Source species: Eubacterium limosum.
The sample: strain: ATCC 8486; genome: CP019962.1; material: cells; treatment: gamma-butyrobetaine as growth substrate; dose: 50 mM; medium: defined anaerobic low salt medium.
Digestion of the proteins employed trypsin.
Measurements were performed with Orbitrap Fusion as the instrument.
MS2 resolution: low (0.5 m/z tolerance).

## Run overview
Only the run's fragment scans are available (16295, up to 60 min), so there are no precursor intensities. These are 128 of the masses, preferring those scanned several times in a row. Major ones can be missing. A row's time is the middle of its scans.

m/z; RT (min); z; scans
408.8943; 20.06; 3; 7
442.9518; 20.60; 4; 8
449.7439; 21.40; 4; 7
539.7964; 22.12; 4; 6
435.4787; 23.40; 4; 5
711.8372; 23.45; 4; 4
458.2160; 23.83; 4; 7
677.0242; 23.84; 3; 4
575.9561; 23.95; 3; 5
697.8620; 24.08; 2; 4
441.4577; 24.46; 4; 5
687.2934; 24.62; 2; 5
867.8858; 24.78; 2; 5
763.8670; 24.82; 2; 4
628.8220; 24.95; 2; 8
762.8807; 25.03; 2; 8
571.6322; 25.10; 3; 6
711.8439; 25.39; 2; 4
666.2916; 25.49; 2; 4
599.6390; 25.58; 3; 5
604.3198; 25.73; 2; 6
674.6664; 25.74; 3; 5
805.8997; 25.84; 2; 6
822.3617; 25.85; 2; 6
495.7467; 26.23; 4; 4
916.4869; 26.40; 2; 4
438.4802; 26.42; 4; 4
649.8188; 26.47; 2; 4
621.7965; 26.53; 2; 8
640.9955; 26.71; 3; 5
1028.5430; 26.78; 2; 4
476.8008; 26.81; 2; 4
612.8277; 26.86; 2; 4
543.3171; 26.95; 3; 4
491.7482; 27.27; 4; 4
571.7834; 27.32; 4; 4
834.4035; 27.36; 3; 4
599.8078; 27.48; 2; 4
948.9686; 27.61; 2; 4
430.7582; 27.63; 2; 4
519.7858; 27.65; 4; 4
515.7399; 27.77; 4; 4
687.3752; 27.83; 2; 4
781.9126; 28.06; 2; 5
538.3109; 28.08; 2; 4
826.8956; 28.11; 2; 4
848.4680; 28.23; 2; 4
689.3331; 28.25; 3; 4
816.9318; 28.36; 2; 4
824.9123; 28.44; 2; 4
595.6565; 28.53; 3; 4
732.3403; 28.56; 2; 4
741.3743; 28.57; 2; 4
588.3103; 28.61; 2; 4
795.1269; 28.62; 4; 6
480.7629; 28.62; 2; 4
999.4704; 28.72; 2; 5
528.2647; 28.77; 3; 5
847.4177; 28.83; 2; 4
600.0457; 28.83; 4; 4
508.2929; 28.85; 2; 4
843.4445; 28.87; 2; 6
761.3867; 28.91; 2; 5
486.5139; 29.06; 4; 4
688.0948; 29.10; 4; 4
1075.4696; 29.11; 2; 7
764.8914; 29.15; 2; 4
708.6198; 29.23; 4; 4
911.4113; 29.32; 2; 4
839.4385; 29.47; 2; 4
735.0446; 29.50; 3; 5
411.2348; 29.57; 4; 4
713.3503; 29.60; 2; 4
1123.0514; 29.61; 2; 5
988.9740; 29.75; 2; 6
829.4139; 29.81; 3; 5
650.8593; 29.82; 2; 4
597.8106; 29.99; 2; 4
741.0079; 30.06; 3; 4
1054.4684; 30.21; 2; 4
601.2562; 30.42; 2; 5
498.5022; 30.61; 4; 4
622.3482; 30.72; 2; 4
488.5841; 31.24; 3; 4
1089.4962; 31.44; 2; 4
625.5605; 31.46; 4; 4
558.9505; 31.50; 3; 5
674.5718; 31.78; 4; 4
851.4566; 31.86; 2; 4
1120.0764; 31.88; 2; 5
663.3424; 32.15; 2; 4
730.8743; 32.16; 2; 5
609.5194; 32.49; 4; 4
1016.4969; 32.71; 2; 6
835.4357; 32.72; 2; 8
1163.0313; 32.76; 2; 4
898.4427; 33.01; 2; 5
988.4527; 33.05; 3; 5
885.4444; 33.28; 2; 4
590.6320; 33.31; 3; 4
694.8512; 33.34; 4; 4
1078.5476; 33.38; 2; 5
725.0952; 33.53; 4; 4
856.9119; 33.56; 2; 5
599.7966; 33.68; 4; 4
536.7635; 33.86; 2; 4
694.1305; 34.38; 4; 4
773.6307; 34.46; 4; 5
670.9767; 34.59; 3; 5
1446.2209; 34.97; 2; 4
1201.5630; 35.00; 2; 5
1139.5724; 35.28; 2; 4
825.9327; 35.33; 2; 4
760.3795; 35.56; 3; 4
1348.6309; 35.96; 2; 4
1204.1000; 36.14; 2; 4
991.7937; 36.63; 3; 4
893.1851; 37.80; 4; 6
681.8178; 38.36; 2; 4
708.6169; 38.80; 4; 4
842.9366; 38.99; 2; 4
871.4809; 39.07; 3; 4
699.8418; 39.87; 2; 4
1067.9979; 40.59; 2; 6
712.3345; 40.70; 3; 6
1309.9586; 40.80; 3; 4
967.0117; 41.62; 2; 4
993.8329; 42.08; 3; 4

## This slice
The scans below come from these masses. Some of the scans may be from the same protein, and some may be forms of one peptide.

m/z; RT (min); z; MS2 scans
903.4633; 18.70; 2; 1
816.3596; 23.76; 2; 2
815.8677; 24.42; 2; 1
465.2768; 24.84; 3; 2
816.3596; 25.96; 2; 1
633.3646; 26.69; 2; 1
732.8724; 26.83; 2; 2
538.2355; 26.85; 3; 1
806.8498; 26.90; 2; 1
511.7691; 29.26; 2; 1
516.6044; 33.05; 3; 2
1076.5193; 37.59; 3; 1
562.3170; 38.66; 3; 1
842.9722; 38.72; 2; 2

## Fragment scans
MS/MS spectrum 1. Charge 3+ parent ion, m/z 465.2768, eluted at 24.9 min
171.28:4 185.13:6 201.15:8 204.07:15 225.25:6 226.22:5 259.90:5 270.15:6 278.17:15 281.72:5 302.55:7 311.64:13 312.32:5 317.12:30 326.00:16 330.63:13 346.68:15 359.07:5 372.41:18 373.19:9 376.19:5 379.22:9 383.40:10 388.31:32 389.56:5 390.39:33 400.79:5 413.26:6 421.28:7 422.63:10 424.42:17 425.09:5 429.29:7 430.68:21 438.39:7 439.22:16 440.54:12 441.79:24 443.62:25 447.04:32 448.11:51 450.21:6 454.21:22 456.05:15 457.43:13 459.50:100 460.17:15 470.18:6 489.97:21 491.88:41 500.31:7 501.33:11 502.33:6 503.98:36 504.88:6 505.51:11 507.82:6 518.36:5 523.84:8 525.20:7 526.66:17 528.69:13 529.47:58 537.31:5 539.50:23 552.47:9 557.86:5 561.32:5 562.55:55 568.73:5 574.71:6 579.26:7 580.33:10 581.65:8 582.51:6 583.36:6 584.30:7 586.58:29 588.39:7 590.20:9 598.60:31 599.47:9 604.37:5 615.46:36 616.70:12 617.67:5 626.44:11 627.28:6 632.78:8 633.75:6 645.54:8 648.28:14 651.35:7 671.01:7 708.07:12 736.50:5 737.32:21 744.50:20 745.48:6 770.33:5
Ions assigned: y2 204.07 | y3 317.12 | b6 2+ 326.00 | b3 379.22 | y4 388.31 | b7 2+ 390.39 | b4 450.21 | prec-H2O 3+ 459.50 | y5 501.33 | b9 2+ 503.98 | b5 537.31 | b10 2+ 539.50 | y6 615.46 | y7 744.50 | y7 isotope 745.48
Proposed peptide: KHIASIENIAIGK, 99%
Source protein: Sn-glycerol-1-phosphate dehydrogenase (PTZ04_00180, A0ABT5UIC9)

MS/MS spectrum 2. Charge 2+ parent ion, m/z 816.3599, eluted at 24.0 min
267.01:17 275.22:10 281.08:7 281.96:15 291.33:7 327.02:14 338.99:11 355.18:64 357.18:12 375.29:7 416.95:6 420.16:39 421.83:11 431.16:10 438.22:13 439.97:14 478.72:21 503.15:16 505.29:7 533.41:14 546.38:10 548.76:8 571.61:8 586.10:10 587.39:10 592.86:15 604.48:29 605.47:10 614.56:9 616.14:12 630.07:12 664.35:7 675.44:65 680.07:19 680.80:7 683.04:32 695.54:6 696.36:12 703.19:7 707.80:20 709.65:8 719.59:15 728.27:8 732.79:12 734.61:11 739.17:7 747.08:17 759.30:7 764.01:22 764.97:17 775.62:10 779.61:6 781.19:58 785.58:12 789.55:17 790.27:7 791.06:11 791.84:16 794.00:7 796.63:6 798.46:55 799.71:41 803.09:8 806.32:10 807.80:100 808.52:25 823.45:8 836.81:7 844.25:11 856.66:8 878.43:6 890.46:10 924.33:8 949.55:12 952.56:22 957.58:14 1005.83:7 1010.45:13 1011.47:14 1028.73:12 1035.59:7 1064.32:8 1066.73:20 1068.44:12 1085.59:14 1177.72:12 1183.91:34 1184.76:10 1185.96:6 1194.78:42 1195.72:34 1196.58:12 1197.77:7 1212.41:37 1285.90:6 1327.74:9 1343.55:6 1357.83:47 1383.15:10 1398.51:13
Ions assigned: b2 275.22 | y4 or b3-H2O 420.16 | b3 438.22 | y5 533.41 | y6-NH3 587.39 | y6 604.48 | y6 isotope 605.47 | y7 675.44 | y8 789.55 | prec-H2O 2+ 807.80 | y9 952.56 | b7 957.58 | b8-H2O 1010.45 | b8-NH3 1011.47 | y10 1066.73 | y11 1194.78 | y11 isotope 1195.72 | b10 1212.41 | b11 1327.74 | y12 1357.83 | b12 1398.51
Proposed peptide: NC[Carbamidomethyl]YQNYNAAIN[Deamidated]ASK, 98%
Source protein: Homocysteine biosynthesis enzyme sulfur-incorporation domain-containing protein (B2M23_08225, A0AAC9QTR8)

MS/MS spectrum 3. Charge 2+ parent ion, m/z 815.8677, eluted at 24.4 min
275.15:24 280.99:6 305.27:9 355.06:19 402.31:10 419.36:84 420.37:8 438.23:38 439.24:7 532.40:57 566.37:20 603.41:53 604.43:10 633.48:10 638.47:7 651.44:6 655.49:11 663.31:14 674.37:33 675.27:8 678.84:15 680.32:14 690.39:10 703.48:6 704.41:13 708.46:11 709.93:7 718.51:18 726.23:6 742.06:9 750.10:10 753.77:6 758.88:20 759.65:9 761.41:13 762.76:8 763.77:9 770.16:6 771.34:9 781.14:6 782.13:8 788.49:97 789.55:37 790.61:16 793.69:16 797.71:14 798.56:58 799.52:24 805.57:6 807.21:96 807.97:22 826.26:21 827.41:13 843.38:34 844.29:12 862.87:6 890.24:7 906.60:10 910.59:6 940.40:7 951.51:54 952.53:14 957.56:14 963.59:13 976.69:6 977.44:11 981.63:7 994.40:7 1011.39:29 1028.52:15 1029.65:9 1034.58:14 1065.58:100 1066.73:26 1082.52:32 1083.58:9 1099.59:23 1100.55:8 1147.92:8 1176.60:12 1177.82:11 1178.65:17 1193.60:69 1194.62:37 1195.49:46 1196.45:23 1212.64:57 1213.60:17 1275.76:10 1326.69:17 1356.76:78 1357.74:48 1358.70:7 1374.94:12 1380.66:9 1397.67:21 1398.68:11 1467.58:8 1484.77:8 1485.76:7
Against scan 2, the neutral mass is about 0.98 Da lighter. Recurring here: that scan's b2, b3, b7 and b10.
Ions assigned: b2 275.15 | y3 305.27 | y4-NH3 402.31 | y4 419.36 | y4 isotope 420.37 | b3 438.23 | b3 isotope 439.24 | y5 532.40 | b4 566.37 | y6 603.41 | y6 isotope 604.43 | b5-NH3 663.31 | y7 674.37 | y7 isotope 675.27 | b5 680.32 | y13 2+ 758.88 | y8 788.49 | y8 isotope 789.55 | prec-H2O 2+ 807.21 | b6-NH3 826.26 | b6-NH3 isotope 827.41 | b6 843.38 | b6 isotope 844.29 | b7-NH3 940.40 | y9 951.51 | y9 isotope 952.53 | b7 957.56 | b8-NH3 1011.39 | b8 1028.52 | b8 isotope 1029.65 | y10 1065.58 | y10 isotope 1066.73 | b9-NH3 1082.52 | b9-NH3 isotope 1083.58 | b9 1099.59 | b9 isotope 1100.55 | y11-NH3 1176.60 | y11 1193.60 | y11 isotope 1194.62 | b10 1212.64 | b10 isotope 1213.60 | b11 1326.69 | y12 1356.76 | y12 isotope 1357.74 | b12-NH3 1380.66 | b12 1397.67 | b12 isotope 1398.68 | b13-NH3 1467.58 | b13 1484.77 | b13 isotope 1485.76
Proposed peptide: NC[Carbamidomethyl]YQNYNAAINASK, 99%
Source protein: Homocysteine biosynthesis enzyme sulfur-incorporation domain-containing protein (B2M23_08225, A0AAC9QTR8)

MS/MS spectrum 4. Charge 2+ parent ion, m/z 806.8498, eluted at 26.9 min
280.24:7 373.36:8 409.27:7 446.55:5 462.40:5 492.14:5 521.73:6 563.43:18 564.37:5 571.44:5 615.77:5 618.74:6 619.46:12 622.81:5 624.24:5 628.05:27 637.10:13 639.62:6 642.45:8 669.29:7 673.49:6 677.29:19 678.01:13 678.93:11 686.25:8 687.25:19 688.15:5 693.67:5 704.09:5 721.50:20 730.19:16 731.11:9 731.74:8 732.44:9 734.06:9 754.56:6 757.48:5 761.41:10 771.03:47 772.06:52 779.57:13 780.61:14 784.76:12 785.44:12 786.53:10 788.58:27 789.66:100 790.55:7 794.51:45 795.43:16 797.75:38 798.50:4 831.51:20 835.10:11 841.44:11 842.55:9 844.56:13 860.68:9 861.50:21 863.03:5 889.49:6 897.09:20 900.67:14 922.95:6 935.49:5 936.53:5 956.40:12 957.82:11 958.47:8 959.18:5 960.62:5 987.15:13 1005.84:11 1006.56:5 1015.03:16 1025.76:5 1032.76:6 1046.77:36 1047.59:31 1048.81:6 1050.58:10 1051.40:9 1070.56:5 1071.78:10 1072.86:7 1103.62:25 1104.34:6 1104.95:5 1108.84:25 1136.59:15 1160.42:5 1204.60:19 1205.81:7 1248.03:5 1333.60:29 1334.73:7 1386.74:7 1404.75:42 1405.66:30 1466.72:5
Ions assigned: b3 280.24 | b4 409.27 | y3 462.40 | y4 563.43 | y4 isotope 564.37 | b12 2+ 734.06 | prec-H2O 2+ 797.75 | y6 841.44 | b8 935.49 | y7 956.40 | b9 1050.58 | y8 1103.62 | y9 1204.60 | y10 1333.60 | y10 isotope 1334.73 | y11-H2O 1386.74 | y11 1404.75 | y11 isotope 1405.66 | b12 1466.72
Proposed peptide: AHAETFDYDTWEK, 99%
Source protein: Sn-glycerol-1-phosphate dehydrogenase (PTZ04_00180, A0ABT5UIC9)

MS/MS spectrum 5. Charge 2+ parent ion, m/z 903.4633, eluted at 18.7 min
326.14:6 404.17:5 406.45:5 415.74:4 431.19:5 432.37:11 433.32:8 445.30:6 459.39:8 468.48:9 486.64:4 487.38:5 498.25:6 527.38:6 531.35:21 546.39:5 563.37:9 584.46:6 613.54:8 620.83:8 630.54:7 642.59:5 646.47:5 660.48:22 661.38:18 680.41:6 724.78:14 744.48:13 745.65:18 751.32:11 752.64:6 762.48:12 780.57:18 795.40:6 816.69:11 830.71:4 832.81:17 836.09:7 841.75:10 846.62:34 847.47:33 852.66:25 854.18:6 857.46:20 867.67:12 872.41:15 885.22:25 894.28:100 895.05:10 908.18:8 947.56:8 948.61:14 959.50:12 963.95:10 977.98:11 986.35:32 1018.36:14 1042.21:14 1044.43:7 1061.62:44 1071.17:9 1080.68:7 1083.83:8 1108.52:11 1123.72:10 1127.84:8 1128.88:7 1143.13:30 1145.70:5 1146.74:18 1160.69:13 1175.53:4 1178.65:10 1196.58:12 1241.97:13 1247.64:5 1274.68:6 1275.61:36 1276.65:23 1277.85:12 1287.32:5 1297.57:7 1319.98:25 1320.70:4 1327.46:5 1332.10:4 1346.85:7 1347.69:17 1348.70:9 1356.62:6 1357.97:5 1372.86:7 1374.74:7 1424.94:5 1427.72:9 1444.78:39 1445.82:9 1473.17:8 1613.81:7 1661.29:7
Ions assigned: y4 432.37 | b4 459.39 | y5 531.35 | y6 660.48 | b7 744.48 | y7 846.62 | prec-H2O 2+ 894.28 | y8 947.56 | b9 959.50 | y9 1061.62 | b10-H2O 1127.84 | b10-H2O isotope 1128.88 | b10 1145.70 | y10 1160.69 | b11 1274.68 | y11 1275.61 | y11 isotope 1276.65 | y12 1346.85 | b12-NH3 1356.62 | b13-NH3 or y13-H2O 1427.72 | b13 1444.78 | b15-NH3 1613.81
Proposed peptide: VFIVADVNTWEVAGER via the M+1 peak, 99%
Source protein: Sn-glycerol-1-phosphate dehydrogenase (PTZ04_00180, A0ABT5UIC9)

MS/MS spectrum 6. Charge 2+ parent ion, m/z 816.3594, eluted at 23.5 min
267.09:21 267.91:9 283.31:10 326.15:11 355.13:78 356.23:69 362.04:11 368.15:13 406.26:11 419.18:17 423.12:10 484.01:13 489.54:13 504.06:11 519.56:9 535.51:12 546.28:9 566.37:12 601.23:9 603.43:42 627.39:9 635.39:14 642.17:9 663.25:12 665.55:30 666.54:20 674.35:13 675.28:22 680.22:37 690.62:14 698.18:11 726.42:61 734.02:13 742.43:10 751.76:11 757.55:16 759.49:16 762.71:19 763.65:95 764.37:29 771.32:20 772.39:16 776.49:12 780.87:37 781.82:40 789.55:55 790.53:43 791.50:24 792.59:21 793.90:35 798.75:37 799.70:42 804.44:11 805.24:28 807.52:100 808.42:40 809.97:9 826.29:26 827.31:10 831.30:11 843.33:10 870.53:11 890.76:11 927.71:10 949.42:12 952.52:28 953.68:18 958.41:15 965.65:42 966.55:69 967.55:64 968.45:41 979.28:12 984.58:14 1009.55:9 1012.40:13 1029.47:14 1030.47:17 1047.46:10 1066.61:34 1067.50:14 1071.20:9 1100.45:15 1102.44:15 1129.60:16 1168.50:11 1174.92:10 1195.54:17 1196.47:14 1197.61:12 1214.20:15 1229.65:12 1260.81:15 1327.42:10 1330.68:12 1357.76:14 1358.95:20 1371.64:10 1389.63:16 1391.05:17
Same precursor as scan 2. A modification may sit on another residue here, which would move the fragments between the two sites. Shared peaks include scan 2's y8, y9, y10 and y12.
Ions assigned: y4 419.18 | b4 566.37 | y6 603.43 | b5-NH3 663.25 | y7 674.35 | b5 680.22 | y13 2+ 759.49 | y8 789.55 | prec-H2O 2+ 807.52 | b6-NH3 826.29 | b6-NH3 isotope 827.31 | b6 843.33 | y9 952.52 | y9 isotope 953.68 | b7 958.41 | b8-NH3 1012.40 | b8 1029.47 | y10 1066.61 | y10 isotope 1067.50 | b9 1100.45 | b10-H2O 1195.54 | b10-H2O isotope 1196.47 | y12 1357.76
Proposed peptide: NC[Carbamidomethyl]YQNYN[Deamidated]AAINASK, 98%
Source protein: Homocysteine biosynthesis enzyme sulfur-incorporation domain-containing protein (B2M23_08225, A0AAC9QTR8)

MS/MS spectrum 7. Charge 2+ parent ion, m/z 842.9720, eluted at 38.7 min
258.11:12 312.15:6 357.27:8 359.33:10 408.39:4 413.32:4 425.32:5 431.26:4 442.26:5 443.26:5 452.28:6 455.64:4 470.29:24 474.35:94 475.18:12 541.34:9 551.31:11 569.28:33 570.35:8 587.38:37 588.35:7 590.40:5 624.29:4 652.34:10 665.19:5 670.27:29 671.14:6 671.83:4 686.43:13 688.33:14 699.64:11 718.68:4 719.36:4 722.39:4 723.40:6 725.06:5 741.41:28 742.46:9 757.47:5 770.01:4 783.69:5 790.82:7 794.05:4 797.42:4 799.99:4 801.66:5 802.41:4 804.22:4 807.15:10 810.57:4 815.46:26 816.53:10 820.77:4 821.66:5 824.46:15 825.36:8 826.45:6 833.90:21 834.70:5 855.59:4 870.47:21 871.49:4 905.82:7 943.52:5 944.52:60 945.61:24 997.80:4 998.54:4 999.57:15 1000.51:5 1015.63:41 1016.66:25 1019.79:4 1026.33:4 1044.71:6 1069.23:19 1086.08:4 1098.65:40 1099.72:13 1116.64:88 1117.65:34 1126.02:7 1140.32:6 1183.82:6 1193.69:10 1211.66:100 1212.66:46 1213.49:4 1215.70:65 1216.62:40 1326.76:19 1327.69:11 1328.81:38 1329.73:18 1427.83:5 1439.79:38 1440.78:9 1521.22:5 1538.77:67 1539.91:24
Ions assigned: b3 258.11 | b4 357.27 | y3 359.33 | a5 442.26 | b5-H2O 452.28 | b5 470.29 | y4 474.35 | y4 isotope 475.18 | a6 541.34 | b6-H2O 551.31 | b6 569.28 | y5 587.38 | y5 isotope 588.35 | b7-H2O 652.34 | b7 670.27 | b7 isotope 671.14 | y6 686.43 | b8-H2O 723.40 | b8 741.41 | b8 isotope 742.46 | y7-H2O 797.42 | y7 815.46 | y7 isotope 816.53 | prec-H2O 2+ 833.90 | b9 870.47 | b9 isotope 871.49 | y8 944.52 | y8 isotope 945.61 | y9-NH3 998.54 | b10 999.57 | b10 isotope 1000.51 | y9 1015.63 | y9 isotope 1016.66 | b11 1098.65 | b11 isotope 1099.72 | y10 1116.64 | y10 isotope 1117.65 | b12-H2O 1193.69 | b12 1211.66 | b12 isotope 1212.66 | y11 1215.70 | y11 isotope 1216.62 | b13 1326.76 | b13 isotope 1327.69 | y12 1328.81 | y12 isotope 1329.73 | y13 1427.83 | b14 1439.79 | b14 isotope 1440.78 | b15 1538.77 | b15 isotope 1539.91
Proposed peptide: GEAVIVTAEEVIDIVK, 99%
Source protein: Homocysteine biosynthesis enzyme sulfur-incorporation domain-containing protein (B2M23_08225, A0AAC9QTR8)

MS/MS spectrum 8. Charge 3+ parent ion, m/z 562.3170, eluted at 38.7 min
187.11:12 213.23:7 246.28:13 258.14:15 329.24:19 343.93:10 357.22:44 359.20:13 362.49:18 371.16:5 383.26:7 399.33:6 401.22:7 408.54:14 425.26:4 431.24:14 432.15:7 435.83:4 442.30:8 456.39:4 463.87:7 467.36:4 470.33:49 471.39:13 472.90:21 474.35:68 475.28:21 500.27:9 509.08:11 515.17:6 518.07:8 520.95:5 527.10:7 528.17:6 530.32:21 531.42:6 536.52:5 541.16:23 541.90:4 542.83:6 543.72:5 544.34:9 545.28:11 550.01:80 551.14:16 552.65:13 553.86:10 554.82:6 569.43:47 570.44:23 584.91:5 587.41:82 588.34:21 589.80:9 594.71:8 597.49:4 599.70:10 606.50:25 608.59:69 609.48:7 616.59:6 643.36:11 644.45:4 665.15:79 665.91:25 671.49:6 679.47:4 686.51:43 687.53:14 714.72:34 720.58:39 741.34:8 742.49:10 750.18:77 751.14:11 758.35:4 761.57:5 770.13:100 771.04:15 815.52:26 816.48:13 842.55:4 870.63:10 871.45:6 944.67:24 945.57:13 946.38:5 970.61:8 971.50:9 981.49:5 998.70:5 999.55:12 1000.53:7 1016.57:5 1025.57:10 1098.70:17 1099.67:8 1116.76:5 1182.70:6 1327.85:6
The same neutral mass as scan 7, at another charge and at about the same time. The peaks in common include scan 7's b10, y3, y4, y5, y6, y7, y8 and y10.
Ions assigned: b2 187.11 | y2 246.28 | b3 258.14 | a4 329.24 | y6 2+ 343.93 | b4 357.22 | y3 359.20 | b8-H2O 2+ 362.49 | y7 2+ 408.54 | b9 2+ 435.83 | a5 442.30 | y4-H2O 456.39 | y8-H2O 2+ 463.87 | b5 470.33 | b5 isotope 471.39 | y8 2+ 472.90 | y4 474.35 | y4 isotope 475.28 | b10 2+ 500.27 | b11 2+ 550.01 | b6 569.43 | y5 587.41 | y5 isotope 588.34 | b12-H2O 2+ 597.49 | b12 2+ 606.50 | y11 2+ 608.59 | y12 2+ 665.15 | y6 686.51 | y6 isotope 687.53 | y13 2+ 714.72 | b14 2+ 720.58 | y14 2+ 750.18 | b15 2+ 770.13 | y7 815.52 | y7 isotope 816.48 | b9 870.63 | b9 isotope 871.45 | y8 944.67 | y8 isotope 945.57 | b10 999.55 | b10 isotope 1000.53 | b11 or y10-H2O 1098.70 | y10 1116.76
Proposed peptide: GEAVIVTAEEVIDIVK, 99%
Source protein: Homocysteine biosynthesis enzyme sulfur-incorporation domain-containing protein (B2M23_08225, A0AAC9QTR8)

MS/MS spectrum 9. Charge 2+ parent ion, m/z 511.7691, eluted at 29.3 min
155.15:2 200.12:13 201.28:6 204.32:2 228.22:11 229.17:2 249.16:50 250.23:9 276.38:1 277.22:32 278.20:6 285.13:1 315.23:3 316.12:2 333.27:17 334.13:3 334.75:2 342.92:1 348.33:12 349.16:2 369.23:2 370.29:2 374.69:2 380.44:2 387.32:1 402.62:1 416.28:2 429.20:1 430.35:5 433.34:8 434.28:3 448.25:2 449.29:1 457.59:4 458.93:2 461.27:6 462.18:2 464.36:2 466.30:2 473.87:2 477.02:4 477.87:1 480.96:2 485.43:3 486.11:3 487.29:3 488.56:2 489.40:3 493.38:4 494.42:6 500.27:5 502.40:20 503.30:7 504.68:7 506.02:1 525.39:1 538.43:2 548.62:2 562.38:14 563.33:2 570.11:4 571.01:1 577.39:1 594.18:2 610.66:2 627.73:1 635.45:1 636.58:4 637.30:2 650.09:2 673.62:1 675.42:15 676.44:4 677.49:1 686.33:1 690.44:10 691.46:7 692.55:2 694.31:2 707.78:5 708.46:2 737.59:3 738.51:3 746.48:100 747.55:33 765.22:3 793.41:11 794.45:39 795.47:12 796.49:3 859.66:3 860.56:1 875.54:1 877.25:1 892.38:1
Ions assigned: a2 249.16 | b2 277.22 | y2-H2O 315.23 | y2 333.27 | b3 348.33 | a4 433.34 | y3 448.25 | b4 461.27 | b4 isotope 462.18 | y4 562.38 | y4 isotope 563.33 | y5 675.42 | y5 isotope 676.44 | b6 690.44 | y6 746.48 | y6 isotope 747.55
Proposed peptide: YLAINDWK, 99%
Source protein: Sn-glycerol-1-phosphate dehydrogenase (PTZ04_00180, A0ABT5UIC9)

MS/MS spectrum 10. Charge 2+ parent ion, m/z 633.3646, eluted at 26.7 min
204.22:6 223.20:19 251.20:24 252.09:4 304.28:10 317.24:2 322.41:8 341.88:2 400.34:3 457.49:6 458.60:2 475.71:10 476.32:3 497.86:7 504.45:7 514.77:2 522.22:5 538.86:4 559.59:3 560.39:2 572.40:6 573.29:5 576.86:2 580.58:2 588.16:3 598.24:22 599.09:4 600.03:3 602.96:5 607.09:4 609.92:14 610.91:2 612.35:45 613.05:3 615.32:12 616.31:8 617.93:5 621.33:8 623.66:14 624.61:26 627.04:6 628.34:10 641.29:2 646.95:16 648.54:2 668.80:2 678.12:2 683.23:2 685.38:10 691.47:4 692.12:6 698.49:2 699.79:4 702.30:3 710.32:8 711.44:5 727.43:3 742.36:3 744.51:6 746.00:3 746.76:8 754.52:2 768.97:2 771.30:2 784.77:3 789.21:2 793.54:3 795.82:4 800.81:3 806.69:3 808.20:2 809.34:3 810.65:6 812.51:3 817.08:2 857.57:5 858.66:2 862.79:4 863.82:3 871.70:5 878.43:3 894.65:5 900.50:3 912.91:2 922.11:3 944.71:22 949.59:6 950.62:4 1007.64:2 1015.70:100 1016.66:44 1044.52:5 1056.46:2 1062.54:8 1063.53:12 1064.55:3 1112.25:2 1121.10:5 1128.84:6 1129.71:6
Relative to scan 1, this peptide measures about 128.09 Da lighter. The peaks in common include that scan's y2, y3, y6 and y7. Shifted by that mass: scan 1's b3 to 251.20 (b2 here), b4 to 322.41 (b3 here).
Ions assigned: y2 204.22 | a2 223.20 | b2 251.20 | b3-H2O 304.28 | y3 317.24 | b3 322.41 | b5-H2O 504.45 | y6 615.32 | prec-H2O 2+ 624.61 | y7-NH3 727.43 | y7 744.51 | y8 857.57 | y8 isotope 858.66 | b8 878.43 | y9 944.71 | b9 949.59 | b9 isotope 950.62 | y10 1015.70 | y10 isotope 1016.66 | b10 1062.54 | y11 1128.84
Proposed peptide: HIASIENIAIGK, 99%
Source protein: Sn-glycerol-1-phosphate dehydrogenase (PTZ04_00180, A0ABT5UIC9)

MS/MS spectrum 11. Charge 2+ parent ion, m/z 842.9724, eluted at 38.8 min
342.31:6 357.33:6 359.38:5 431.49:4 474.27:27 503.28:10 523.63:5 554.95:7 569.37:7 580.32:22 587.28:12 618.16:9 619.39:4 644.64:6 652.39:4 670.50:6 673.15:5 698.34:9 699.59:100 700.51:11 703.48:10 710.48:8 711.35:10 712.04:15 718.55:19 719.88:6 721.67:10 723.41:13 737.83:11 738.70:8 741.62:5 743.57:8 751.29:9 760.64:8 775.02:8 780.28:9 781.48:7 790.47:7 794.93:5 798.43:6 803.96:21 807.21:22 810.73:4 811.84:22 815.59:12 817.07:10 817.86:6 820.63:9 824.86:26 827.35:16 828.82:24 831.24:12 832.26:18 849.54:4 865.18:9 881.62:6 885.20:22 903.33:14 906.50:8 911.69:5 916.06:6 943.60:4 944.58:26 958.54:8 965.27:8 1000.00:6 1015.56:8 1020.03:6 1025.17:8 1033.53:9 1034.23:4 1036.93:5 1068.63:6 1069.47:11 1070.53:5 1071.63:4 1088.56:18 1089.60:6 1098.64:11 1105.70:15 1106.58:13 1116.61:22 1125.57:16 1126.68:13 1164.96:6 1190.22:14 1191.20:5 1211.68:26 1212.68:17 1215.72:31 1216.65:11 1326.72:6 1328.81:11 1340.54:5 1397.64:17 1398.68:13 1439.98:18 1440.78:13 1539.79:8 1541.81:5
Same precursor as scan 7 and at about the same time. Shared peaks include that scan's y4, y5, y7, y8, y9, y10, y11 and y12.
Ions assigned: y3-NH3 342.31 | b4 357.33 | y3 359.38 | y4 474.27 | y5 587.28 | b7-H2O 652.39 | b7 670.50 | b8-H2O 723.41 | y7-NH3 798.43 | y7 815.59 | y8 944.58 | y9 1015.56 | b11 1098.64 | y10 1116.61 | b12 1211.68 | b12 isotope 1212.68 | y11 1215.72 | y11 isotope 1216.65 | b13 1326.72 | y12 1328.81
Proposed peptide: GEAVIVTAEEVIDIVK, 99%
Source protein: Homocysteine biosynthesis enzyme sulfur-incorporation domain-containing protein (B2M23_08225, A0AAC9QTR8)

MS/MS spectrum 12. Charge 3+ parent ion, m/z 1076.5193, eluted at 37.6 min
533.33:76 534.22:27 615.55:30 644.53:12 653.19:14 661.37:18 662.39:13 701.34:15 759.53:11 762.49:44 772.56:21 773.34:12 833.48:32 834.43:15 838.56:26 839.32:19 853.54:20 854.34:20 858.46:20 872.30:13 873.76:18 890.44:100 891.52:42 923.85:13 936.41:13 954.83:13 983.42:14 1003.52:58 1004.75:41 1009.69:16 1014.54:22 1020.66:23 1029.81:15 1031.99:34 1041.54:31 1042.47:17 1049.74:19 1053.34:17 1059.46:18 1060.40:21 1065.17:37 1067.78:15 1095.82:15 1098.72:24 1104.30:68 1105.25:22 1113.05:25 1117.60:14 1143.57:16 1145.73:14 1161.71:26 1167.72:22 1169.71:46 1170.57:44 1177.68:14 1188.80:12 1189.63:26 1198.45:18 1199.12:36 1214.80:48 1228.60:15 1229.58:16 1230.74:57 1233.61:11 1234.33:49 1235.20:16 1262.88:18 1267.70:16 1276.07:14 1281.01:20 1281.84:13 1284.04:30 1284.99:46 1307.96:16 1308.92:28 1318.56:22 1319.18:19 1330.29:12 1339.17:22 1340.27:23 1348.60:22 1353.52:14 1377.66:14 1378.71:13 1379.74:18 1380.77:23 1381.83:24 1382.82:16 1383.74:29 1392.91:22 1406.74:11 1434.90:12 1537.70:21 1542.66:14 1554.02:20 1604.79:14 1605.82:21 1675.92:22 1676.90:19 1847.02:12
Ions assigned: y5 533.33 | y5 isotope 534.22 | y6 661.37 | y7 762.49 | y8 833.48 | y8 isotope 834.43 | b16 2+ 838.56 | y9 890.44 | y9 isotope 891.52 | y10 1003.52 | b9 1014.54 | b21-H2O 2+ 1104.30 | b21 2+ 1113.05 | b10 1143.57 | b22 2+ 1169.71 | b24 2+ 1233.61 | y12 1267.70 | b26-H2O 2+ 1339.17 | b12 1377.66 | b12 isotope 1378.71 | a13 1406.74 | b15 1604.79 | b16 1675.92 | b16 isotope 1676.90
Proposed peptide: MAEIELNNVEAYGGLAAVDTYIGATQPSSDK, 99%
Source protein: Homocysteine biosynthesis enzyme sulfur-incorporation domain-containing protein (B2M23_08225, A0AAC9QTR8)

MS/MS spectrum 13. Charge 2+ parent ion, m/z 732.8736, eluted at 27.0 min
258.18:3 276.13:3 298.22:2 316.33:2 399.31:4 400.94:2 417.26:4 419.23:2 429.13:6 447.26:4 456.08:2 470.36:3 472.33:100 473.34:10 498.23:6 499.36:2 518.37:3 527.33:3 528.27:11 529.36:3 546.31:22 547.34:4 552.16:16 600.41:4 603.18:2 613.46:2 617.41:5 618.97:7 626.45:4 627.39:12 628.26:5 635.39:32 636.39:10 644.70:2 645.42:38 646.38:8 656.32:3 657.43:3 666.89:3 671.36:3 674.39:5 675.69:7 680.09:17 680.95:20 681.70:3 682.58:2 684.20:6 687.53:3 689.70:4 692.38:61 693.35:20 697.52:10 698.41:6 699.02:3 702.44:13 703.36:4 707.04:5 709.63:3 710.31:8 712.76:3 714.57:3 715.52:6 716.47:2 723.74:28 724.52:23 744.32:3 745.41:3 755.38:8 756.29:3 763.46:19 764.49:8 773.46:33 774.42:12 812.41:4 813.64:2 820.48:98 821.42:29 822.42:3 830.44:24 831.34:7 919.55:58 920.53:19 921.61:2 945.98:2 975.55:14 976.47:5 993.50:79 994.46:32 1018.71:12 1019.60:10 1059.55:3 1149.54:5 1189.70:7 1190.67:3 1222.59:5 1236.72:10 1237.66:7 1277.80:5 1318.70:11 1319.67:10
Ions assigned: y2-H2O 258.18 | y2 276.13 | b3-H2O 298.22 | b3 316.33 | a4 419.23 | b4 447.26 | y4 472.33 | y4 isotope 473.34 | a5 518.37 | b5-H2O 528.27 | b5-H2O isotope 529.36 | b5 546.31 | b5 isotope 547.34 | b6-H2O 627.39 | b6-H2O isotope 628.26 | y5 635.39 | y5 isotope 636.39 | b6 645.42 | b6 isotope 646.38 | y6 692.38 | y6 isotope 693.35 | b7 702.44 | b7 isotope 703.36 | prec-H2O 2+ 723.74 | b8-H2O 755.38 | b8-H2O isotope 756.29 | y7 763.46 | y7 isotope 764.49 | b8 773.46 | b8 isotope 774.42 | b9-H2O 812.41 | y8 820.48 | y8 isotope 821.42 | b9 830.44 | b9 isotope 831.34 | y9 919.55 | y9 isotope 920.53 | b10-H2O 975.55 | b10-H2O isotope 976.47 | b10 993.50 | b10 isotope 994.46 | y10 1018.71 | b12 1189.70 | b12 isotope 1190.67 | y12 1236.72 | y12 isotope 1237.66 | b13 1318.70 | b13 isotope 1319.67
Proposed peptide: VESMVVGAGYPVEK, 99%
Source protein: Sn-glycerol-1-phosphate dehydrogenase (PTZ04_00180, A0ABT5UIC9)

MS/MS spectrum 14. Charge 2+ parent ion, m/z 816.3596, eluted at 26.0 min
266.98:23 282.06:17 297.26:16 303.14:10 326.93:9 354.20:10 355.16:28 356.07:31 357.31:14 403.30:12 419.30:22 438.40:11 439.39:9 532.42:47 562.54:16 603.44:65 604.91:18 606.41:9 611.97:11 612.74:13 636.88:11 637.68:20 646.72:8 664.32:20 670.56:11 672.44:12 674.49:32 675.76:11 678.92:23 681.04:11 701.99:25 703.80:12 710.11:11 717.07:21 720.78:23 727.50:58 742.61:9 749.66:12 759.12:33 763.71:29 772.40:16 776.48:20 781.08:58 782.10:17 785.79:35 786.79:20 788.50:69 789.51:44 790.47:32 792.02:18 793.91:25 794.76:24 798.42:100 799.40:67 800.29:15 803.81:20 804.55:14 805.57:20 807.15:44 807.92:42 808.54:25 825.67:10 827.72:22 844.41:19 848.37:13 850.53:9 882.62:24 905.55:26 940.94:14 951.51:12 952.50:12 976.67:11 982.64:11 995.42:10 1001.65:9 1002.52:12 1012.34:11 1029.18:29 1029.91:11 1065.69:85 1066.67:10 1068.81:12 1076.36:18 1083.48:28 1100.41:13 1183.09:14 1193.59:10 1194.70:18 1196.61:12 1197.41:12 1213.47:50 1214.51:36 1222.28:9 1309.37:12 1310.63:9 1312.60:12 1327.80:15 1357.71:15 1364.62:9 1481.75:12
The same precursor as scan 6, but 2 min later. A modification may sit on another residue here, which would move the fragments between the two sites. The peaks in common include that scan's b9, y4, y6, y7 and y13 2+.
Ions assigned: y4 419.30 | y5 532.42 | y6 603.44 | b5-NH3 664.32 | y7 674.49 | y12 2+ 678.92 | y13 2+ 759.12 | y8 788.50 | y8 isotope 789.51 | prec-H2O 2+ 807.15 | b6 844.41 | y9 951.51 | y10 1065.69 | y10 isotope 1066.67 | b9-NH3 1083.48 | b9 1100.41 | y11 1193.59 | b10 1213.47 | b10 isotope 1214.51 | b11-NH3 1310.63
Proposed peptide: N[Deamidated]C[Carbamidomethyl]YQNYNAAINASK, 50%; alternatively NC[Carbamidomethyl]YQ[Deamidated]NYNAAINASK, 35%; alternatively NC[Carbamidomethyl]YQN[Deamidated]YNAAINASK, 10%
These differ only in where the modification sits.
Source protein: Homocysteine biosynthesis enzyme sulfur-incorporation domain-containing protein (B2M23_08225, A0AAC9QTR8)

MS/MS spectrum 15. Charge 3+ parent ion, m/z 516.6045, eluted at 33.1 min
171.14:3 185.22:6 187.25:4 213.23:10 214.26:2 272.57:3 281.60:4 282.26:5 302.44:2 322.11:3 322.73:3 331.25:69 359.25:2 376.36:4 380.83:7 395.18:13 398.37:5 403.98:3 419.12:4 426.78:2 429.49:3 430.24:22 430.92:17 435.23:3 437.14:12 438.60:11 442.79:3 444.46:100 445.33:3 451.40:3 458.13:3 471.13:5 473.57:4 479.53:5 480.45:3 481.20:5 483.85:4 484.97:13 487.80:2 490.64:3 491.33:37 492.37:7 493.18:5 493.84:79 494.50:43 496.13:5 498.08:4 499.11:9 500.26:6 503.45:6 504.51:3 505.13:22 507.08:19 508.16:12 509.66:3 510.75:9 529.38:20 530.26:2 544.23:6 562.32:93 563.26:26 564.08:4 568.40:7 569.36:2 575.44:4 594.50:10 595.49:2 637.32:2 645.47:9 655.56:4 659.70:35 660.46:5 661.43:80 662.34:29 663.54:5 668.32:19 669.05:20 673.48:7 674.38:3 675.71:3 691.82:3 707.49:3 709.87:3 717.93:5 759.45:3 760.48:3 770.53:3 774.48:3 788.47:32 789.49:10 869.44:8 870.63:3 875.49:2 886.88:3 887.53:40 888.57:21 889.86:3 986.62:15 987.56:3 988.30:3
Ions assigned: a2 185.22 | b2 213.23 | y6 2+ 331.25 | y3 376.36 | y8 2+ 438.60 | b8 2+ 444.46 | b9-H2O 2+ 484.97 | y4 491.33 | y4 isotope 492.37 | b9 2+ 493.84 | prec-H2O 3+ 510.75 | b10 2+ 529.38 | y5 562.32 | y5 isotope 563.26 | a6 645.47 | y6 661.43 | y6 isotope 662.34 | y12 2+ 668.32 | b6 673.48 | b6 isotope 674.38 | y13 2+ 717.93 | y7 760.48 | b7 788.47 | b7 isotope 789.49 | y8 875.49 | b8 887.53 | b8 isotope 888.57 | b9 986.62
Proposed peptide: LVSLMEDVVADTQK, 99%
Source protein: Sn-glycerol-1-phosphate dehydrogenase (PTZ04_00180, A0ABT5UIC9)

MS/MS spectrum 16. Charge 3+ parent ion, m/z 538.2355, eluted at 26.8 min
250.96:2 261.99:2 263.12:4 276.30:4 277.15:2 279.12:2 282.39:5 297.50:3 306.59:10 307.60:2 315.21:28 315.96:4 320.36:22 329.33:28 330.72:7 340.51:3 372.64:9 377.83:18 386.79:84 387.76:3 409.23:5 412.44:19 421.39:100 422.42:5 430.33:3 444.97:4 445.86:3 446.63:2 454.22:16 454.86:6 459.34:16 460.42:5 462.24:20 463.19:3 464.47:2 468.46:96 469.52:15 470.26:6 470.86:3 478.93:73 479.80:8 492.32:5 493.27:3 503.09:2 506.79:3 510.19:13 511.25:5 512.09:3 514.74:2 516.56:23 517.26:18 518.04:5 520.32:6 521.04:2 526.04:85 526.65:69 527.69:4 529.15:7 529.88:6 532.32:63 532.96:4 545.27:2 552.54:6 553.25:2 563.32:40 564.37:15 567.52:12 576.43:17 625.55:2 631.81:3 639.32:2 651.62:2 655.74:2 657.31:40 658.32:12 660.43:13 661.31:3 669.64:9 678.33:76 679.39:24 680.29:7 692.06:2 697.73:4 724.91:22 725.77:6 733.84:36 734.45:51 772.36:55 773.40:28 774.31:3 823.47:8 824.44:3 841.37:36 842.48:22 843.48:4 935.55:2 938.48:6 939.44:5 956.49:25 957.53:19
The same neutral mass as scan 4, in a different charge state and at about the same time. Recurring here: that scan's b4, b8, b12 2+, y3, y4, y6 and y7.
Ions assigned: b6-H2O 2+ 320.36 | b6 2+ 329.33 | b7-H2O 2+ 377.83 | b7 2+ 386.79 | b4 409.23 | y6 2+ 421.39 | b8-H2O 2+ 459.34 | y3 462.24 | y3 isotope 463.19 | b8 2+ 468.46 | y7 2+ 478.93 | b5 510.19 | b5 isotope 511.25 | b9 2+ 526.04 | prec-H2O 3+ 532.32 | y4 563.32 | y4 isotope 564.37 | b10 2+ 576.43 | b6-H2O 639.32 | b6 657.31 | b6 isotope 658.32 | b11 2+ 669.64 | y5 678.33 | y5 isotope 679.39 | b12-H2O 2+ 724.91 | b12 2+ 733.84 | b7 772.36 | b7 isotope 773.40 | y6 841.37 | y6 isotope 842.48 | b8 935.55 | y7 956.49 | y7 isotope 957.53
Proposed peptide: AHAETFDYDTWEK, 99%
Source protein: Sn-glycerol-1-phosphate dehydrogenase (PTZ04_00180, A0ABT5UIC9)

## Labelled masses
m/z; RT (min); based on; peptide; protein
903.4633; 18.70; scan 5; VFIVADVNTWEVAGER via the M+1 peak; Sn-glycerol-1-phosphate dehydrogenase (A0ABT5UIC9)
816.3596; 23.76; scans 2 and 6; NC[Carbamidomethyl]YQNYNAAIN[Deamidated]ASK; Homocysteine biosynthesis enzyme sulfur-incorporation domain-containing protein (A0AAC9QTR8)
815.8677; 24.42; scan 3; NC[Carbamidomethyl]YQNYNAAINASK; Homocysteine biosynthesis enzyme sulfur-incorporation domain-containing protein (A0AAC9QTR8)
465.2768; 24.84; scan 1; KHIASIENIAIGK; Sn-glycerol-1-phosphate dehydrogenase (A0ABT5UIC9)
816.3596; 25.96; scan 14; N[Deamidated]C[Carbamidomethyl]YQNYNAAINASK (site uncertain); Homocysteine biosynthesis enzyme sulfur-incorporation domain-containing protein (A0AAC9QTR8)
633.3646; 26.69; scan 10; HIASIENIAIGK; Sn-glycerol-1-phosphate dehydrogenase (A0ABT5UIC9)
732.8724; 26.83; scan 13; VESMVVGAGYPVEK; Sn-glycerol-1-phosphate dehydrogenase (A0ABT5UIC9)
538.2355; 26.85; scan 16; AHAETFDYDTWEK; Sn-glycerol-1-phosphate dehydrogenase (A0ABT5UIC9)
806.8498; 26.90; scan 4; AHAETFDYDTWEK; Sn-glycerol-1-phosphate dehydrogenase (A0ABT5UIC9)
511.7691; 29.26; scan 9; YLAINDWK; Sn-glycerol-1-phosphate dehydrogenase (A0ABT5UIC9)
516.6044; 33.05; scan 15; LVSLMEDVVADTQK; Sn-glycerol-1-phosphate dehydrogenase (A0ABT5UIC9)
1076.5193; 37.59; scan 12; MAEIELNNVEAYGGLAAVDTYIGATQPSSDK; Homocysteine biosynthesis enzyme sulfur-incorporation domain-containing protein (A0AAC9QTR8)
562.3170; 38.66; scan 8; GEAVIVTAEEVIDIVK; Homocysteine biosynthesis enzyme sulfur-incorporation domain-containing protein (A0AAC9QTR8)
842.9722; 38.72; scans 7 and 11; GEAVIVTAEEVIDIVK; Homocysteine biosynthesis enzyme sulfur-incorporation domain-containing protein (A0AAC9QTR8)

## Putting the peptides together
- Scans 1, 4, 5, 9, 10, 13, 15 and 16: 7 peptides of Sn-glycerol-1-phosphate dehydrogenase (PTZ04_00180, A0ABT5UIC9). These scans cover residues 23-35, 62-91, 205-212, 330-342 and 384-397 of its 460 residues.
- Scans 2, 3, 6, 7, 8, 11, 12 and 14: 3 peptides of Homocysteine biosynthesis enzyme sulfur-incorporation domain-containing protein (B2M23_08225, A0AAC9QTR8). These scans cover residues 15-30, 70-100 and 155-168 of its 386 residues.